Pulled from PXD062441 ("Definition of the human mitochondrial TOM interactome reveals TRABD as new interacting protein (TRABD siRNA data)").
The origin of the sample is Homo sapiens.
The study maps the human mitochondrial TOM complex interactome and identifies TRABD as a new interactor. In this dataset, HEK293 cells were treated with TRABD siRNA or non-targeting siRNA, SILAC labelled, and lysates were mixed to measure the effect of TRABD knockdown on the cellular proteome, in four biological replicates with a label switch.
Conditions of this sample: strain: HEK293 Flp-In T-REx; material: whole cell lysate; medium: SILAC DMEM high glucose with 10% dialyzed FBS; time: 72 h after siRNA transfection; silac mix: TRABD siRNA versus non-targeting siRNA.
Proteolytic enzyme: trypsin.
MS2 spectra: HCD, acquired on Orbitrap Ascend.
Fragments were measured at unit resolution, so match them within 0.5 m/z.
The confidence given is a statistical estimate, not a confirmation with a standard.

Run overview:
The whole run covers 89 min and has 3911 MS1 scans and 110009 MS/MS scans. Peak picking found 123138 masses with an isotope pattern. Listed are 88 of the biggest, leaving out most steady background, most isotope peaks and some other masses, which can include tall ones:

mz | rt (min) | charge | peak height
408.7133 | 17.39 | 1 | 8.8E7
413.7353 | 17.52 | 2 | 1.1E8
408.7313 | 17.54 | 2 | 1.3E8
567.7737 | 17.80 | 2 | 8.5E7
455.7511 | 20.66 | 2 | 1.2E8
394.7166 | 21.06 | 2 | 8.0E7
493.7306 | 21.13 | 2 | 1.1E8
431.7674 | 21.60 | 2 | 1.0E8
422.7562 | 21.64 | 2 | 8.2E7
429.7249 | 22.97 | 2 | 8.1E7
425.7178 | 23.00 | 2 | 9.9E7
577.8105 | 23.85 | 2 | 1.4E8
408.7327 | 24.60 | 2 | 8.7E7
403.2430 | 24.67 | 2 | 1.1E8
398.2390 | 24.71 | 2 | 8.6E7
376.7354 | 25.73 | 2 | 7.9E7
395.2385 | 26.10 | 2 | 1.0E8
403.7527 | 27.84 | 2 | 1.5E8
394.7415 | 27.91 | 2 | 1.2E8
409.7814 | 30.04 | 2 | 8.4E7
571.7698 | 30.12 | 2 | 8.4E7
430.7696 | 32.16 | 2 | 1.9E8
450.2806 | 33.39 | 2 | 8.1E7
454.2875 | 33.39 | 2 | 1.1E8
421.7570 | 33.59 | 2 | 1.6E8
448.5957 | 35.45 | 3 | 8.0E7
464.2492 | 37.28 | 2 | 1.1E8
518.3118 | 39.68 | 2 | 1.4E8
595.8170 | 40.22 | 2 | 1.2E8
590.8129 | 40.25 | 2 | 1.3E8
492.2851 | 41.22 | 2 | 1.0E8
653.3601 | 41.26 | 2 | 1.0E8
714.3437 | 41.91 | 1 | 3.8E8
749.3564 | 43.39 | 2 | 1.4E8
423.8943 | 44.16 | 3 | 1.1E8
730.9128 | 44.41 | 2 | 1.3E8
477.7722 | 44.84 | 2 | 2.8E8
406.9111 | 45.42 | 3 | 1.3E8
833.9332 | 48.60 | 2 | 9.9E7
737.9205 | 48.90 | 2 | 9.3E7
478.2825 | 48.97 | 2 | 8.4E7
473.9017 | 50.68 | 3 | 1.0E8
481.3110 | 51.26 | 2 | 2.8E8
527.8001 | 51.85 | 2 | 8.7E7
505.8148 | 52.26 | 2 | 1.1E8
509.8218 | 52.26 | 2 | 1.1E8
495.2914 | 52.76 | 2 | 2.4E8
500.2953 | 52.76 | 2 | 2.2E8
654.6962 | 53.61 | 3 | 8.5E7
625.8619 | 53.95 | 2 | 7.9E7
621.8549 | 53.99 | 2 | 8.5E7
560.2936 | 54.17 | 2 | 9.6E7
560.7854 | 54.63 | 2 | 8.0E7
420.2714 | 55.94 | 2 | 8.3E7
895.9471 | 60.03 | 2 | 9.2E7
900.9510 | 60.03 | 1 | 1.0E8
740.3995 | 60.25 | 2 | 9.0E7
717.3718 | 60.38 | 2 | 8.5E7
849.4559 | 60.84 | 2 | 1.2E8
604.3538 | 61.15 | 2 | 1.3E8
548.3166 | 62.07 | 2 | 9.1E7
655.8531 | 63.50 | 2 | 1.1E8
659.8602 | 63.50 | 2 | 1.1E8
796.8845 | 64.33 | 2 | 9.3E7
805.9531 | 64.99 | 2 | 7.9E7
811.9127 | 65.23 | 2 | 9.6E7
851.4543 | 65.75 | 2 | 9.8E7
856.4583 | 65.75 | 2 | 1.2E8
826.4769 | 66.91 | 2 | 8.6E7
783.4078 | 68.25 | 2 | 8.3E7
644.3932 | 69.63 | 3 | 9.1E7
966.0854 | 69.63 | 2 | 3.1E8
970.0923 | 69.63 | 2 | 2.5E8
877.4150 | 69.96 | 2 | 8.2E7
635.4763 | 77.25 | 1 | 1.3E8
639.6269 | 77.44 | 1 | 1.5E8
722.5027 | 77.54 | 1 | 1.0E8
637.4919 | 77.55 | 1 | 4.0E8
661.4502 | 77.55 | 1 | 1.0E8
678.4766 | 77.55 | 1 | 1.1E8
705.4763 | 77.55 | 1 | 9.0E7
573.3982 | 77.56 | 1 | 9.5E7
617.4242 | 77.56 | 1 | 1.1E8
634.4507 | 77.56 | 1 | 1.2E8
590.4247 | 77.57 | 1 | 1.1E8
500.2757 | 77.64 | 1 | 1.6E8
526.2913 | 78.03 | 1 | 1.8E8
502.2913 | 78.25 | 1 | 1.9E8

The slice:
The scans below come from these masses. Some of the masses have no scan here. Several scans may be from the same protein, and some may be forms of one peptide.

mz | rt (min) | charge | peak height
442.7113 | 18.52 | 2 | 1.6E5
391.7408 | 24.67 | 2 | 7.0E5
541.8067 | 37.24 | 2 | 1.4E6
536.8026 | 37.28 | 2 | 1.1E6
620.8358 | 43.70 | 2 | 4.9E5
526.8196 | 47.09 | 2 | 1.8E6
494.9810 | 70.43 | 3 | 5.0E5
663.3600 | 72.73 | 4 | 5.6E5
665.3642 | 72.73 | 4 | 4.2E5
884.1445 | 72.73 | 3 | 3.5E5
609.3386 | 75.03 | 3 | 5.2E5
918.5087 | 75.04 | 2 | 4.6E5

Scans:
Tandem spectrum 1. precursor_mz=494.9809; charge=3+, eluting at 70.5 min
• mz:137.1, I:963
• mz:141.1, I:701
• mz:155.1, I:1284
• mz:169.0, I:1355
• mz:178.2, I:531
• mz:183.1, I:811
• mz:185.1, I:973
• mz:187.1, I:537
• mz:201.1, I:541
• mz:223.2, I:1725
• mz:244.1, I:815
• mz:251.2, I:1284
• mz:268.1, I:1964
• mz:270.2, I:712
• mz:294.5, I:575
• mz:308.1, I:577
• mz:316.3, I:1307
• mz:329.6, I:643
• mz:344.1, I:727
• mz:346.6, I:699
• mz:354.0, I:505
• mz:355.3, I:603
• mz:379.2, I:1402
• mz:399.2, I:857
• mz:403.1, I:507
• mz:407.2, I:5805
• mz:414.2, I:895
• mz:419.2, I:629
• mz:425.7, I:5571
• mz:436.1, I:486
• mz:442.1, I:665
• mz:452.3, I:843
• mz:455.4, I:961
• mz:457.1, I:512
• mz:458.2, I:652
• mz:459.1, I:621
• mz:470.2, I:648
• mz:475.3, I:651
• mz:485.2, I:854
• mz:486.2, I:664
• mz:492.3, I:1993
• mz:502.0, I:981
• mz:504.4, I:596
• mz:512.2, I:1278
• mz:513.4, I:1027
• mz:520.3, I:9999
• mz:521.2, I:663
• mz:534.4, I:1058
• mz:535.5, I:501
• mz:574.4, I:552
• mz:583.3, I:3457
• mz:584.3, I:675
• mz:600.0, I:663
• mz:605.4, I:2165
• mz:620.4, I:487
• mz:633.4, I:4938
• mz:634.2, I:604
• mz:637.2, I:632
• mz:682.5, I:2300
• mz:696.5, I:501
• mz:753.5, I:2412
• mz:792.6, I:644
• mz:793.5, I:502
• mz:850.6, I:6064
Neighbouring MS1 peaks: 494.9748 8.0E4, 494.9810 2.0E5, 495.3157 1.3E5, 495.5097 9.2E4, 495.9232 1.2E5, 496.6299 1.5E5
Identified fragments: 137.1 = y1-H2O, 155.1 = y1, 223.2 = a2, 251.2 = b2 or y2-NH3, 268.1 = y2, 308.1 = b3, 379.2 = a4, 407.2 = b4, 425.7 = y8^2, 452.3 = y4, 492.3 = a5, 520.3 = b5, 521.2 = b5 iso1, 583.3 = y5, 584.3 = y5 iso1, 605.4 = a6, 633.4 = b6, 634.2 = b6 iso1, 682.5 = y6, 753.5 = y7, 850.6 = y8
Suggested sequence: HLGVILPAVMLALK[Label:13C(6)15N(2)] (prob. 99%)
Source protein: Stalled ribosome sensor GCN1 (GCN1, Q92616)

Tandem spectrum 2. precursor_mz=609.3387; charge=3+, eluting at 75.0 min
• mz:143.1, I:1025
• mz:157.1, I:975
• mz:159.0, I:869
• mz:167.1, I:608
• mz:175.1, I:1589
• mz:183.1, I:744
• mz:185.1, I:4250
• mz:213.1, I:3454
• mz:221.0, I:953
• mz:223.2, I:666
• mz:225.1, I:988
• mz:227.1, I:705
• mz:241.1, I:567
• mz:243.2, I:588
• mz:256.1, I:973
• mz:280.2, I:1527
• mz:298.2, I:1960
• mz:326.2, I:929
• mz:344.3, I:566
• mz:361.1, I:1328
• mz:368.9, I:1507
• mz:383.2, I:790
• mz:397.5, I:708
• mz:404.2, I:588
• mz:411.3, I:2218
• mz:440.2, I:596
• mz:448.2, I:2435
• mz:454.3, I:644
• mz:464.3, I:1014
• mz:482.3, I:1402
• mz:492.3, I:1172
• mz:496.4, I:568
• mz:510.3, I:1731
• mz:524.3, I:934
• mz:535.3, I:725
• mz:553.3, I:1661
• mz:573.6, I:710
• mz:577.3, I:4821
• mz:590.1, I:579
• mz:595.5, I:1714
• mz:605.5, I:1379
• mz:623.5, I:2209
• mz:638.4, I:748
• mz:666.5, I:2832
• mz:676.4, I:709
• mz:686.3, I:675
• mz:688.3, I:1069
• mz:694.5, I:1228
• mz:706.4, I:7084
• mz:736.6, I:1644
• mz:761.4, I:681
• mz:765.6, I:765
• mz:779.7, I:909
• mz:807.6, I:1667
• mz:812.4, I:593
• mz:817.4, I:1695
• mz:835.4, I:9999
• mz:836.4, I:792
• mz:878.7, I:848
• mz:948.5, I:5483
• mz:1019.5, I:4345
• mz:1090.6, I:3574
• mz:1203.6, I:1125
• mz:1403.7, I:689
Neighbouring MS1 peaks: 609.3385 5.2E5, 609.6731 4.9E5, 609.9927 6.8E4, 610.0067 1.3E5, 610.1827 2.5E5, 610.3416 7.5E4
Identified fragments: 157.1 = y1-H2O, 159.0 = immonium W, 175.1 = y1, 185.1 = a2, 213.1 = b2, 298.2 = a3, 326.2 = b3, 344.3 = y2-NH3, 361.1 = y2, 368.9 = b7^2, 404.2 = b8^2, 448.2 = y3, 492.3 = b5-H2O, 496.4 = b10^2, 510.3 = b5 or y8^2, 577.3 = y4, 595.5 = a6, 605.5 = b6-H2O, 623.5 = b6, 688.3 = y5-H2O, 706.4 = y5, 736.6 = b7, 807.6 = b8 or y14^2, 817.4 = y6-H2O or b15-H2O^2, 835.4 = y6, 836.4 = y6 iso1, 878.7 = b9, 948.5 = y7, 1019.5 = y8, 1090.6 = y9, 1203.6 = y10, 1403.7 = y12
Suggested sequence: LVLPSLLAALEEESWR (prob. 99%)
Source protein: Stalled ribosome sensor GCN1 (GCN1, Q92616)

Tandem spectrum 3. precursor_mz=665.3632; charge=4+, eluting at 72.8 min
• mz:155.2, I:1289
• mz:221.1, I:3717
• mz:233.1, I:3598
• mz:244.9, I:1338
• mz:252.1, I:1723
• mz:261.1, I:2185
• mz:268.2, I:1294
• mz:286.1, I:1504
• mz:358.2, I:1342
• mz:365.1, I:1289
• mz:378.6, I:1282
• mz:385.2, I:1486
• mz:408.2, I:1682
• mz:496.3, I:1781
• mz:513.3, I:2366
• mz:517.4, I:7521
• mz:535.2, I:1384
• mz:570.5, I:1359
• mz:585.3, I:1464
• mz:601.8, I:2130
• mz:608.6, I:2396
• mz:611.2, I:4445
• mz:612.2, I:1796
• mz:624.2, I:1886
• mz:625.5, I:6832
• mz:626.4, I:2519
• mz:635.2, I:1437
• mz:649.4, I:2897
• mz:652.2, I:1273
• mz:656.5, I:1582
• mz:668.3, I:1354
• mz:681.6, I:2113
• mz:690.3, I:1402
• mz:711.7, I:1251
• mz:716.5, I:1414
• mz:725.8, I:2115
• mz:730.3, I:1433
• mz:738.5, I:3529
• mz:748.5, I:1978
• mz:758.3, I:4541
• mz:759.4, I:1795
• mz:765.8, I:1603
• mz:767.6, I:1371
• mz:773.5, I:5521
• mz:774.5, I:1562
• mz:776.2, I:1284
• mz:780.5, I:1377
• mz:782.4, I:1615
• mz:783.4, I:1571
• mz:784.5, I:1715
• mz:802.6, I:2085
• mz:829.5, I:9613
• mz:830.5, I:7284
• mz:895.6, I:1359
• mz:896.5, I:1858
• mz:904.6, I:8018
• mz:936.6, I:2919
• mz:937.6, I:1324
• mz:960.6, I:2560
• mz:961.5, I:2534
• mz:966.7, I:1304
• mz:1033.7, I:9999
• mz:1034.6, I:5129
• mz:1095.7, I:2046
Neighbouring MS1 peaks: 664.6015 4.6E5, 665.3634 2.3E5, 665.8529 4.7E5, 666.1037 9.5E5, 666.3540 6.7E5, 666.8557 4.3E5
Identified fragments: 155.2 = y1, 221.1 = a2, 268.2 = y2, 625.5 = y5, 681.6 = b12-H2O^2, 690.3 = b12^2, 725.8 = b13^2, 738.5 = y6, 782.4 = b14^2, 895.6 = b16-H2O^2, 904.6 = b16^2, 966.7 = y8, 1095.7 = y9
Suggested sequence: TFEQLHSTIGHQALEDILPFLLK[Label:13C(6)15N(2)] (prob. 99%)
Source protein: Stalled ribosome sensor GCN1 (GCN1, Q92616)

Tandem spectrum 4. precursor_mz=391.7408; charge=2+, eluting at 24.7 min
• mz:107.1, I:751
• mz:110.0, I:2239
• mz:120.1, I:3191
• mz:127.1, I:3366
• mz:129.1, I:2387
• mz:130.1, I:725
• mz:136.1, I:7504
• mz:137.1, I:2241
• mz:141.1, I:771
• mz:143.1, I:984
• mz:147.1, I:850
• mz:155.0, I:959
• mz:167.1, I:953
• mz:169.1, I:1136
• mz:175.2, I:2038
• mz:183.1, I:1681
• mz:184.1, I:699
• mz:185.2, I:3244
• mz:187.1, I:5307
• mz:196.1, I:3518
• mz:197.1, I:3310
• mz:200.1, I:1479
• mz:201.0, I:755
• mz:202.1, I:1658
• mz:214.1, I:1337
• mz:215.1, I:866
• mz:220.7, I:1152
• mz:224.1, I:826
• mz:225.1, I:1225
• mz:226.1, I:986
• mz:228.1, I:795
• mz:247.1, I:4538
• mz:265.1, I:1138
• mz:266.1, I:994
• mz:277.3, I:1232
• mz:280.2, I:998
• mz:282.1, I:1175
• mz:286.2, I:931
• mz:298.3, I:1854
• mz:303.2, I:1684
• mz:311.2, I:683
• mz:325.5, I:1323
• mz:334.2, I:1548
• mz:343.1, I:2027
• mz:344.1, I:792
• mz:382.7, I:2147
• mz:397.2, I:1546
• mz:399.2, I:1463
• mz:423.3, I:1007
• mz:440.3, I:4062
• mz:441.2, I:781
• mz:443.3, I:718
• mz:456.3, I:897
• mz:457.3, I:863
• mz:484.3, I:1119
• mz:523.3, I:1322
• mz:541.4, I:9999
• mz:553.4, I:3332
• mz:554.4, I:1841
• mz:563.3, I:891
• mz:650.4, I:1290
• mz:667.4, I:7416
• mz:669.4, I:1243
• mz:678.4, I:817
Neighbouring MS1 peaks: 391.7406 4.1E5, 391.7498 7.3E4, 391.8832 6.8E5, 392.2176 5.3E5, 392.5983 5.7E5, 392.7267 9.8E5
Identified fragments: 167.1 = y1-H2O, 185.2 = y1, 214.1 = a2, 224.1 = b2-H2O, 225.1 = b2-NH3, 280.2 = y2-H2O, 282.1 = b3-NH3, 298.3 = y2, 382.7 = precursor-H2O^2, 397.2 = y3, 484.3 = y4, 541.4 = y5
Suggested sequence: QIGSVIR[Label:13C(6)15N(4)] (prob. 99%)
Source protein: Stalled ribosome sensor GCN1 (GCN1, Q92616)

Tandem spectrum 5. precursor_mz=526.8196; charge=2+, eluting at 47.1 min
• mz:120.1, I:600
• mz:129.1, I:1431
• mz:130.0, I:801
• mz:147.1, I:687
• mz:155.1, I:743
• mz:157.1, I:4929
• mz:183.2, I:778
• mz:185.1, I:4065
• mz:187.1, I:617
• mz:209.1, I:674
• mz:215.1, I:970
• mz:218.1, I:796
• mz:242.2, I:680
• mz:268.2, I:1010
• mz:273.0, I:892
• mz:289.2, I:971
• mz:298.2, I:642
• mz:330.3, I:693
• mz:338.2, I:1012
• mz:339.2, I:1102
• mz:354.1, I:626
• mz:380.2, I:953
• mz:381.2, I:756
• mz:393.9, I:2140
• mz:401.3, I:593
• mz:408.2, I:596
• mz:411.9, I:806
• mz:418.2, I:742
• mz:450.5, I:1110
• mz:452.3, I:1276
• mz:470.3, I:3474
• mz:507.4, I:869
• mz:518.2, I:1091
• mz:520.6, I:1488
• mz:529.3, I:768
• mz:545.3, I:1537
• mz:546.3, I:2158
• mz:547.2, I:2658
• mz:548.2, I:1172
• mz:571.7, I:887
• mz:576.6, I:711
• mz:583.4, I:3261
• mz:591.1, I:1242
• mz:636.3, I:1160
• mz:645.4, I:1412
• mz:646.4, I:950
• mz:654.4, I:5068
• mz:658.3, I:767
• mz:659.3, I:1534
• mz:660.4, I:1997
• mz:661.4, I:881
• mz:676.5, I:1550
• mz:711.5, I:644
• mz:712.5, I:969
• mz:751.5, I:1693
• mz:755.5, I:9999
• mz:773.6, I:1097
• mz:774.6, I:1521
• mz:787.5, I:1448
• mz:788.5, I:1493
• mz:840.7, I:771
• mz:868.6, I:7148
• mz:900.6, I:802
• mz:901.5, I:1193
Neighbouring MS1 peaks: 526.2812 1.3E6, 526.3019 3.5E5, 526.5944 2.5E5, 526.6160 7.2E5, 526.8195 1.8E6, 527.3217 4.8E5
Identified fragments: 157.1 = a2, 185.1 = y1 or b2, 298.2 = b3, 452.3 = b5-H2O or y4-H2O, 470.3 = y4 or b5, 518.2 = precursor-H2O^2, 583.4 = y5, 654.4 = y6, 711.5 = a8, 755.5 = y7, 868.6 = y8 or b9
Suggested sequence: AIITALGVER[Label:13C(6)15N(4)] (prob. 99%)
Source protein: Stalled ribosome sensor GCN1 (GCN1, Q92616)

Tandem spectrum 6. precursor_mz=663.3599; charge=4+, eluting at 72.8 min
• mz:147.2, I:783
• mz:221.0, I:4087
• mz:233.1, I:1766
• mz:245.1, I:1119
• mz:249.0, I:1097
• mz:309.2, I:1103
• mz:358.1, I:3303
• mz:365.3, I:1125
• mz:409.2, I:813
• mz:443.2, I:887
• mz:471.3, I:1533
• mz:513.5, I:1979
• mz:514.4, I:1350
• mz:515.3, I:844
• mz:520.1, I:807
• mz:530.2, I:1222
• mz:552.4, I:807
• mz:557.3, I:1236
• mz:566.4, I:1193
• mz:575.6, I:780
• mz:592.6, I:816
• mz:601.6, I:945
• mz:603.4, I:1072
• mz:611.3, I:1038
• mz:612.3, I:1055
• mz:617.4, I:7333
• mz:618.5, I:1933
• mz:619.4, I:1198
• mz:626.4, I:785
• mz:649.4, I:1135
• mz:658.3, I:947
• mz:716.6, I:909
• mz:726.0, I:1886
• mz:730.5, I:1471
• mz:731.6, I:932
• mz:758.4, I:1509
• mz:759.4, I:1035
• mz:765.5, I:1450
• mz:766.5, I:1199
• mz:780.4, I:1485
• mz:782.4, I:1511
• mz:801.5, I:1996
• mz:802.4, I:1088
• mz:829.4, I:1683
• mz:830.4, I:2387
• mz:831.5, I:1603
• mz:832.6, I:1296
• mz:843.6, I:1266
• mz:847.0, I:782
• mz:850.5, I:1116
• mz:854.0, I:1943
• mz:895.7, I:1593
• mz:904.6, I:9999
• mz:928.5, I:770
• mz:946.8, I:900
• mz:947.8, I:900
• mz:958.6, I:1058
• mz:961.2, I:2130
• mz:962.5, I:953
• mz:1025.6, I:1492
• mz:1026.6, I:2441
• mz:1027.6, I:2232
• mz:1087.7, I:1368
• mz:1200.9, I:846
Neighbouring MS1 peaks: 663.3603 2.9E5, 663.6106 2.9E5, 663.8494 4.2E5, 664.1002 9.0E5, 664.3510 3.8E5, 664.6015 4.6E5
Compared with scan 3, the neutral mass is about 8.01 Da lighter. Shared peaks include scan 3's b13^2 and b14^2. Shifted by that mass: scan 3's y1 to 147.2, y5 to 617.4, y6 to 730.5, y8 to 958.6, y9 to 1087.7.
Identified fragments: 147.2 = y1, 221.0 = a2, 249.0 = b2, 617.4 = y5, 618.5 = y5 iso1, 626.4 = b11^2, 726.0 = b13^2, 730.5 = y6, 782.4 = b14^2, 843.6 = y7, 847.0 = b15^2, 854.0 = y15^2, 895.7 = b16-H2O^2 or y16-H2O^2, 904.6 = b16^2 or y16^2, 958.6 = y8, 961.2 = b17^2, 1087.7 = y9, 1200.9 = y10
Suggested sequence: TFEQLHSTIGHQALEDILPFLLK (prob. 99%)
Source protein: Stalled ribosome sensor GCN1 (GCN1, Q92616)

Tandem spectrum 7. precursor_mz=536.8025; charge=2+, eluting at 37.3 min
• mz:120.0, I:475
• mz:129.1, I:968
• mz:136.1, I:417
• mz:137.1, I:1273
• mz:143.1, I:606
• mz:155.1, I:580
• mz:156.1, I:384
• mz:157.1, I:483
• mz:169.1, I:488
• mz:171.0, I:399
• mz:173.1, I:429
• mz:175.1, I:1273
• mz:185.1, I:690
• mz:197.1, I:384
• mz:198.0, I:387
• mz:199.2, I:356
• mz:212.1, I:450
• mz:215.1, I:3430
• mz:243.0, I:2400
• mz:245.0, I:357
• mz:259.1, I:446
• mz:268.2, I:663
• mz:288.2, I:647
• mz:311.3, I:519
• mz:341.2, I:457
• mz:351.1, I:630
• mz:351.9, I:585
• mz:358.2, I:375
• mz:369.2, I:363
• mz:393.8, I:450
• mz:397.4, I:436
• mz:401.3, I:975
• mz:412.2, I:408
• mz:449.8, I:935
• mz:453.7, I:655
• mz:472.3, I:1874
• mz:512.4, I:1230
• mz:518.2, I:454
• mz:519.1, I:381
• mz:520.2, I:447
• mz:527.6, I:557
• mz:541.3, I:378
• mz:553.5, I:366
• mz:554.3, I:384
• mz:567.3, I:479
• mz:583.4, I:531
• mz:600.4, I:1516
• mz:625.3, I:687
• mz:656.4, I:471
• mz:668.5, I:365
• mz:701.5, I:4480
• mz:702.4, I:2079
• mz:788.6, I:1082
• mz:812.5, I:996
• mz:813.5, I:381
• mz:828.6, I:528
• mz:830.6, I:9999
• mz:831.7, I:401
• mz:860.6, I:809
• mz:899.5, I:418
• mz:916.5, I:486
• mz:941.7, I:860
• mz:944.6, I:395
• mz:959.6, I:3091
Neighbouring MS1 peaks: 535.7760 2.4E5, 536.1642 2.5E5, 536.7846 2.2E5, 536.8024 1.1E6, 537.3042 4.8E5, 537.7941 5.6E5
Identified fragments: 157.1 = y1-H2O, 175.1 = y1, 215.1 = a2, 243.0 = b2, 288.2 = y2, 401.3 = y3, 472.3 = y4, 600.4 = y5, 701.5 = y6, 702.4 = y6 iso1, 812.5 = y7-H2O, 830.6 = y7, 831.7 = y7 iso1, 959.6 = y8
Suggested sequence: LEETQALLR (prob. 99%)
Source protein: Dynactin subunit 1 (DCTN1, Q14203)

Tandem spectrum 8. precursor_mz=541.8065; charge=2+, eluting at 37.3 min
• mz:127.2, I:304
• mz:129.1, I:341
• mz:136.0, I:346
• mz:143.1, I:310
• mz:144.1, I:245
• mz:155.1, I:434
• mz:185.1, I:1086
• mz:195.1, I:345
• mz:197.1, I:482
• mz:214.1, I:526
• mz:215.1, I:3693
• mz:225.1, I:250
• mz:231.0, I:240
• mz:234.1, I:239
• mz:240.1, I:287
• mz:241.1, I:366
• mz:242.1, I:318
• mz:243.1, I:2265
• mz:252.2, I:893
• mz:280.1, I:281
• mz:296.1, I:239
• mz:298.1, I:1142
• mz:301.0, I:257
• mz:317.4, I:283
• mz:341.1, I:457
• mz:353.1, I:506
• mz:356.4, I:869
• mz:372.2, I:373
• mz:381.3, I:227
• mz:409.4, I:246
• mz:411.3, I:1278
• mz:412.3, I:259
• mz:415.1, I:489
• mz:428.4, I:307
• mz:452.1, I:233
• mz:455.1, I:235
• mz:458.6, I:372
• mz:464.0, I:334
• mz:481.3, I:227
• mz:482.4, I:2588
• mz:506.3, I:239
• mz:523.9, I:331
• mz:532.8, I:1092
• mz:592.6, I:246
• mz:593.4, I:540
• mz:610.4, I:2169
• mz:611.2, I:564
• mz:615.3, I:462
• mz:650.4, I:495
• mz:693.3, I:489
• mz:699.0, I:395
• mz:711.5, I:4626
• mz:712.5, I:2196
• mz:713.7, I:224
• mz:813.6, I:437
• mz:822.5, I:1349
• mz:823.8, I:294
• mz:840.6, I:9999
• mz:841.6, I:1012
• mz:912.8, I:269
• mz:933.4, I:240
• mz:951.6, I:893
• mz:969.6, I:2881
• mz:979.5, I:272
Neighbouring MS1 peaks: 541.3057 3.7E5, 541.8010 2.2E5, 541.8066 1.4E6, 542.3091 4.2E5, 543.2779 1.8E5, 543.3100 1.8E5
Relative to scan 7, the neutral mass is about 10.01 Da heavier. The peaks in common include that scan's b2. Shifted by that mass: that scan's y1 to 185.1, y2 to 298.1, y3 to 411.3, y4 to 482.4, y5 to 610.4.
Identified fragments: 185.1 = y1, 215.1 = a2, 225.1 = b2-H2O, 243.1 = b2, 298.1 = y2, 356.4 = y6^2, 372.2 = b3, 411.3 = y3, 412.3 = y3 iso1, 482.4 = y4, 532.8 = precursor-H2O^2, 593.4 = y5-NH3, 610.4 = y5, 711.5 = y6, 712.5 = y6 iso1, 822.5 = y7-H2O, 840.6 = y7, 841.6 = y7 iso1, 951.6 = y8-H2O, 969.6 = y8
Suggested sequence: LEETQALLR[Label:13C(6)15N(4)] (prob. 99%)
Source protein: Dynactin subunit 1 (DCTN1, Q14203)

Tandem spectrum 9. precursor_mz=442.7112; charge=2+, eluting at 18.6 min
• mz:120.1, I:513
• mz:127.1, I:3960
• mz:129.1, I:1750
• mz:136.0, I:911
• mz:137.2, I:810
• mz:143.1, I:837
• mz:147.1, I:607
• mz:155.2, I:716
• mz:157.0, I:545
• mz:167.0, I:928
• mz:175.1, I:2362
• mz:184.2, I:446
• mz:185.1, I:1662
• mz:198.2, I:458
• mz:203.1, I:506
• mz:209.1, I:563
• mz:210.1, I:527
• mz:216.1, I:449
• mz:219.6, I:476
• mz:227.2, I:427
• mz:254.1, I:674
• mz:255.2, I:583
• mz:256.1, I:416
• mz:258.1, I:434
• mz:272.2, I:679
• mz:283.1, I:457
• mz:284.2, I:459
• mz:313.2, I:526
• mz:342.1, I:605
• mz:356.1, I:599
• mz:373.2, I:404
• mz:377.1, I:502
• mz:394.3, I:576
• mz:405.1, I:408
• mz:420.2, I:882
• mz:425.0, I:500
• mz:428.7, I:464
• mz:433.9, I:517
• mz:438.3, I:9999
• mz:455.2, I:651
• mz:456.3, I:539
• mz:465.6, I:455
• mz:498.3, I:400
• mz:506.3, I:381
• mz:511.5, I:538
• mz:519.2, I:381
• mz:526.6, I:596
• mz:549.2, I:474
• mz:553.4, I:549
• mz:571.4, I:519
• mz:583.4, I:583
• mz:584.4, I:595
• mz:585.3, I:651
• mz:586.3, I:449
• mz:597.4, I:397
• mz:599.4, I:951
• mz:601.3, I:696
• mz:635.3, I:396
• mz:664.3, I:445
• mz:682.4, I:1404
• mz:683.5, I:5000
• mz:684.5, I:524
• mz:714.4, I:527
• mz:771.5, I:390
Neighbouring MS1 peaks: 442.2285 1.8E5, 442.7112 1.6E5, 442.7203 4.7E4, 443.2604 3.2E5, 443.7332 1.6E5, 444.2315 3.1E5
Identified fragments: 167.0 = y1-H2O, 175.1 = a2, 185.1 = y1 or b2-H2O, 203.1 = b2, 284.2 = y2, 438.3 = y4, 553.4 = y5, 601.3 = b6, 682.4 = y6
Suggested sequence: AMEDPGVR[Label:13C(6)15N(4)] (prob. 98%)
Source protein: Stalled ribosome sensor GCN1 (GCN1, Q92616)

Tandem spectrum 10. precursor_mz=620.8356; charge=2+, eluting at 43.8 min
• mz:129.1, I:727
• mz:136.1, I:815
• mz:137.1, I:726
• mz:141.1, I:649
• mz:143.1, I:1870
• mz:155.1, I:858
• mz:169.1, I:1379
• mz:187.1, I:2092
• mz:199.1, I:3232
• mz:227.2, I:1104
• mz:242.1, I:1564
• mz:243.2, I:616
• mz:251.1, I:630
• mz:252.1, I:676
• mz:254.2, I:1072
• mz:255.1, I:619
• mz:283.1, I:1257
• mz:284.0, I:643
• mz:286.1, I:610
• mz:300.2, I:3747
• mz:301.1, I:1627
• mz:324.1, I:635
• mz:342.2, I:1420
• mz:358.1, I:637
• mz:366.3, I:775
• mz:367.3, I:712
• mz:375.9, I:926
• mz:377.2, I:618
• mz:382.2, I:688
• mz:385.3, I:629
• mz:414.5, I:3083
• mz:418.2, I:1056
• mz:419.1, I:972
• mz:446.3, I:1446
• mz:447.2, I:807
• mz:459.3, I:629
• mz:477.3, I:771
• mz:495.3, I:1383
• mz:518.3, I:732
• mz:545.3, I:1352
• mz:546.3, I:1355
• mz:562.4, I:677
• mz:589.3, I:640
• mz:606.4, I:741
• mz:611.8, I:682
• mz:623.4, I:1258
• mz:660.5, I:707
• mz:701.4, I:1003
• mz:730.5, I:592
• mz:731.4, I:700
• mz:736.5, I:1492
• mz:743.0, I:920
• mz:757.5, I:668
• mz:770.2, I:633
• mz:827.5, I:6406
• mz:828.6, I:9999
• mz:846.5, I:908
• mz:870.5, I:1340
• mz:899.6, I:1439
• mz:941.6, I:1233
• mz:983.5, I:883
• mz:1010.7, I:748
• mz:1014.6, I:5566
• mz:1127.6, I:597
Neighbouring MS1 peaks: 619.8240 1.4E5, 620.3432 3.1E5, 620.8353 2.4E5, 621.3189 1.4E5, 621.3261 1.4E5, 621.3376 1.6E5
Identified fragments: 136.1 = immonium Y, 155.1 = y1, 199.1 = a2, 227.2 = b2, 252.1 = y2, 324.1 = b3-H2O, 342.2 = b3, 366.3 = y3, 495.3 = y4, 606.4 = y5-NH3, 611.8 = precursor-H2O^2, 623.4 = y5, 736.5 = y6, 899.6 = y7, 1014.6 = y8, 1127.6 = y9
Suggested sequence: LLDYLQENPK[Label:13C(6)15N(2)] (prob. 99%)
Source protein: B-cell lymphoma/leukemia 10 (BCL10, O95999)

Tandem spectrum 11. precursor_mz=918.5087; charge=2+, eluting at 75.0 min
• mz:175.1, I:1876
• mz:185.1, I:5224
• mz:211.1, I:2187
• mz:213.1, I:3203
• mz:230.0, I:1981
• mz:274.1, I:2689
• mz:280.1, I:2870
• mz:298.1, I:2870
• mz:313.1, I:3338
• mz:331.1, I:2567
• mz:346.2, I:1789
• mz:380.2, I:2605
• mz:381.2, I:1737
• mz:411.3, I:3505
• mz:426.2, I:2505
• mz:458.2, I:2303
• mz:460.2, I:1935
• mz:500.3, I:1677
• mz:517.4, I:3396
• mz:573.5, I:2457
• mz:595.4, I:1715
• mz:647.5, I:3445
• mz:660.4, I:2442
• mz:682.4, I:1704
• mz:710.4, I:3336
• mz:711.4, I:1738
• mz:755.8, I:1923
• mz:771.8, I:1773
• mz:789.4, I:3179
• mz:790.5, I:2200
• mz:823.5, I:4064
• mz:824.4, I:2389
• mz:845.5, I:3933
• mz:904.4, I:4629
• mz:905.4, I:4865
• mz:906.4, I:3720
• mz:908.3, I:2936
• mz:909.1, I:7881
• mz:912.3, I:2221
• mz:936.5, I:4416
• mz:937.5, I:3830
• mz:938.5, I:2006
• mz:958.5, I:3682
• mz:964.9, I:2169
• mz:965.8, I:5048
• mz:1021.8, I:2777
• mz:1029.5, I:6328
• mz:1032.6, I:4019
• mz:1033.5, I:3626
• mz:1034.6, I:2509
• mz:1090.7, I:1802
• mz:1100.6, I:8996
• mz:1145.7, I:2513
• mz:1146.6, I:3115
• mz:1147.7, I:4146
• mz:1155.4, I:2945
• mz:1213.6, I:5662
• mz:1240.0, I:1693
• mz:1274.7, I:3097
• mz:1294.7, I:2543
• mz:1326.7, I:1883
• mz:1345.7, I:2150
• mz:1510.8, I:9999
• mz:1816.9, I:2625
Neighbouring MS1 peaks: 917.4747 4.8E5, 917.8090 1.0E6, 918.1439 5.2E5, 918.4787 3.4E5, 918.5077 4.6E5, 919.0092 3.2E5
Compared with scan 2, this peptide measures about 10.01 Da heavier. The peaks in common include scan 2's b2. Moved by the same mass: that scan's y1 to 185.1, y3 to 458.2, y6 to 845.5, y7 to 958.5, y8 to 1029.5.
Identified fragments: 185.1 = y1, 213.1 = b2, 298.1 = a3, 458.2 = y3, 595.4 = a6, 755.8 = y13^2, 845.5 = y6, 909.1 = precursor-H2O^2, 958.5 = y7, 1029.5 = y8, 1100.6 = y9, 1213.6 = y10, 1326.7 = y11, 1510.8 = y13
Suggested sequence: LVLPSLLAALEEESWR[Label:13C(6)15N(4)] (prob. 99%)
Source protein: Stalled ribosome sensor GCN1 (GCN1, Q92616)

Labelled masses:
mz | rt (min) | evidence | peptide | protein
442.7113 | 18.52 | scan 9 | AMEDPGVR[Label:13C(6)15N(4)] | GCN1
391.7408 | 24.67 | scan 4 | QIGSVIR[Label:13C(6)15N(4)] | GCN1
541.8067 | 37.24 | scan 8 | LEETQALLR[Label:13C(6)15N(4)] | DCTN1
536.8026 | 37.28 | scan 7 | LEETQALLR | DCTN1
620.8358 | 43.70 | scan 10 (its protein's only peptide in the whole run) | LLDYLQENPK[Label:13C(6)15N(2)] | BCL10 (rests on one peptide)
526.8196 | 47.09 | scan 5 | AIITALGVER[Label:13C(6)15N(4)] | GCN1
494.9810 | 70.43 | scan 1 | HLGVILPAVMLALK[Label:13C(6)15N(2)] | GCN1
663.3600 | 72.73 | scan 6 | TFEQLHSTIGHQALEDILPFLLK | GCN1
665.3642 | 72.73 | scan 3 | TFEQLHSTIGHQALEDILPFLLK[Label:13C(6)15N(2)] | GCN1
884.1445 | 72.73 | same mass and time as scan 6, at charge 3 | TFEQLHSTIGHQALEDILPFLLK | GCN1
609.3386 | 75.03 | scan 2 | LVLPSLLAALEEESWR | GCN1
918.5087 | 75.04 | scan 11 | LVLPSLLAALEEESWR[Label:13C(6)15N(4)] | GCN1

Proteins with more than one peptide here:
- Scans 1, 2, 3, 4, 5, 6, 9 and 11: 6 peptides of Stalled ribosome sensor GCN1 (GCN1, Q92616). These scans cover residues 1497-1512, 1564-1570, 1872-1881, 2028-2050, 2108-2121 and 2394-2401 of its 2671 residues.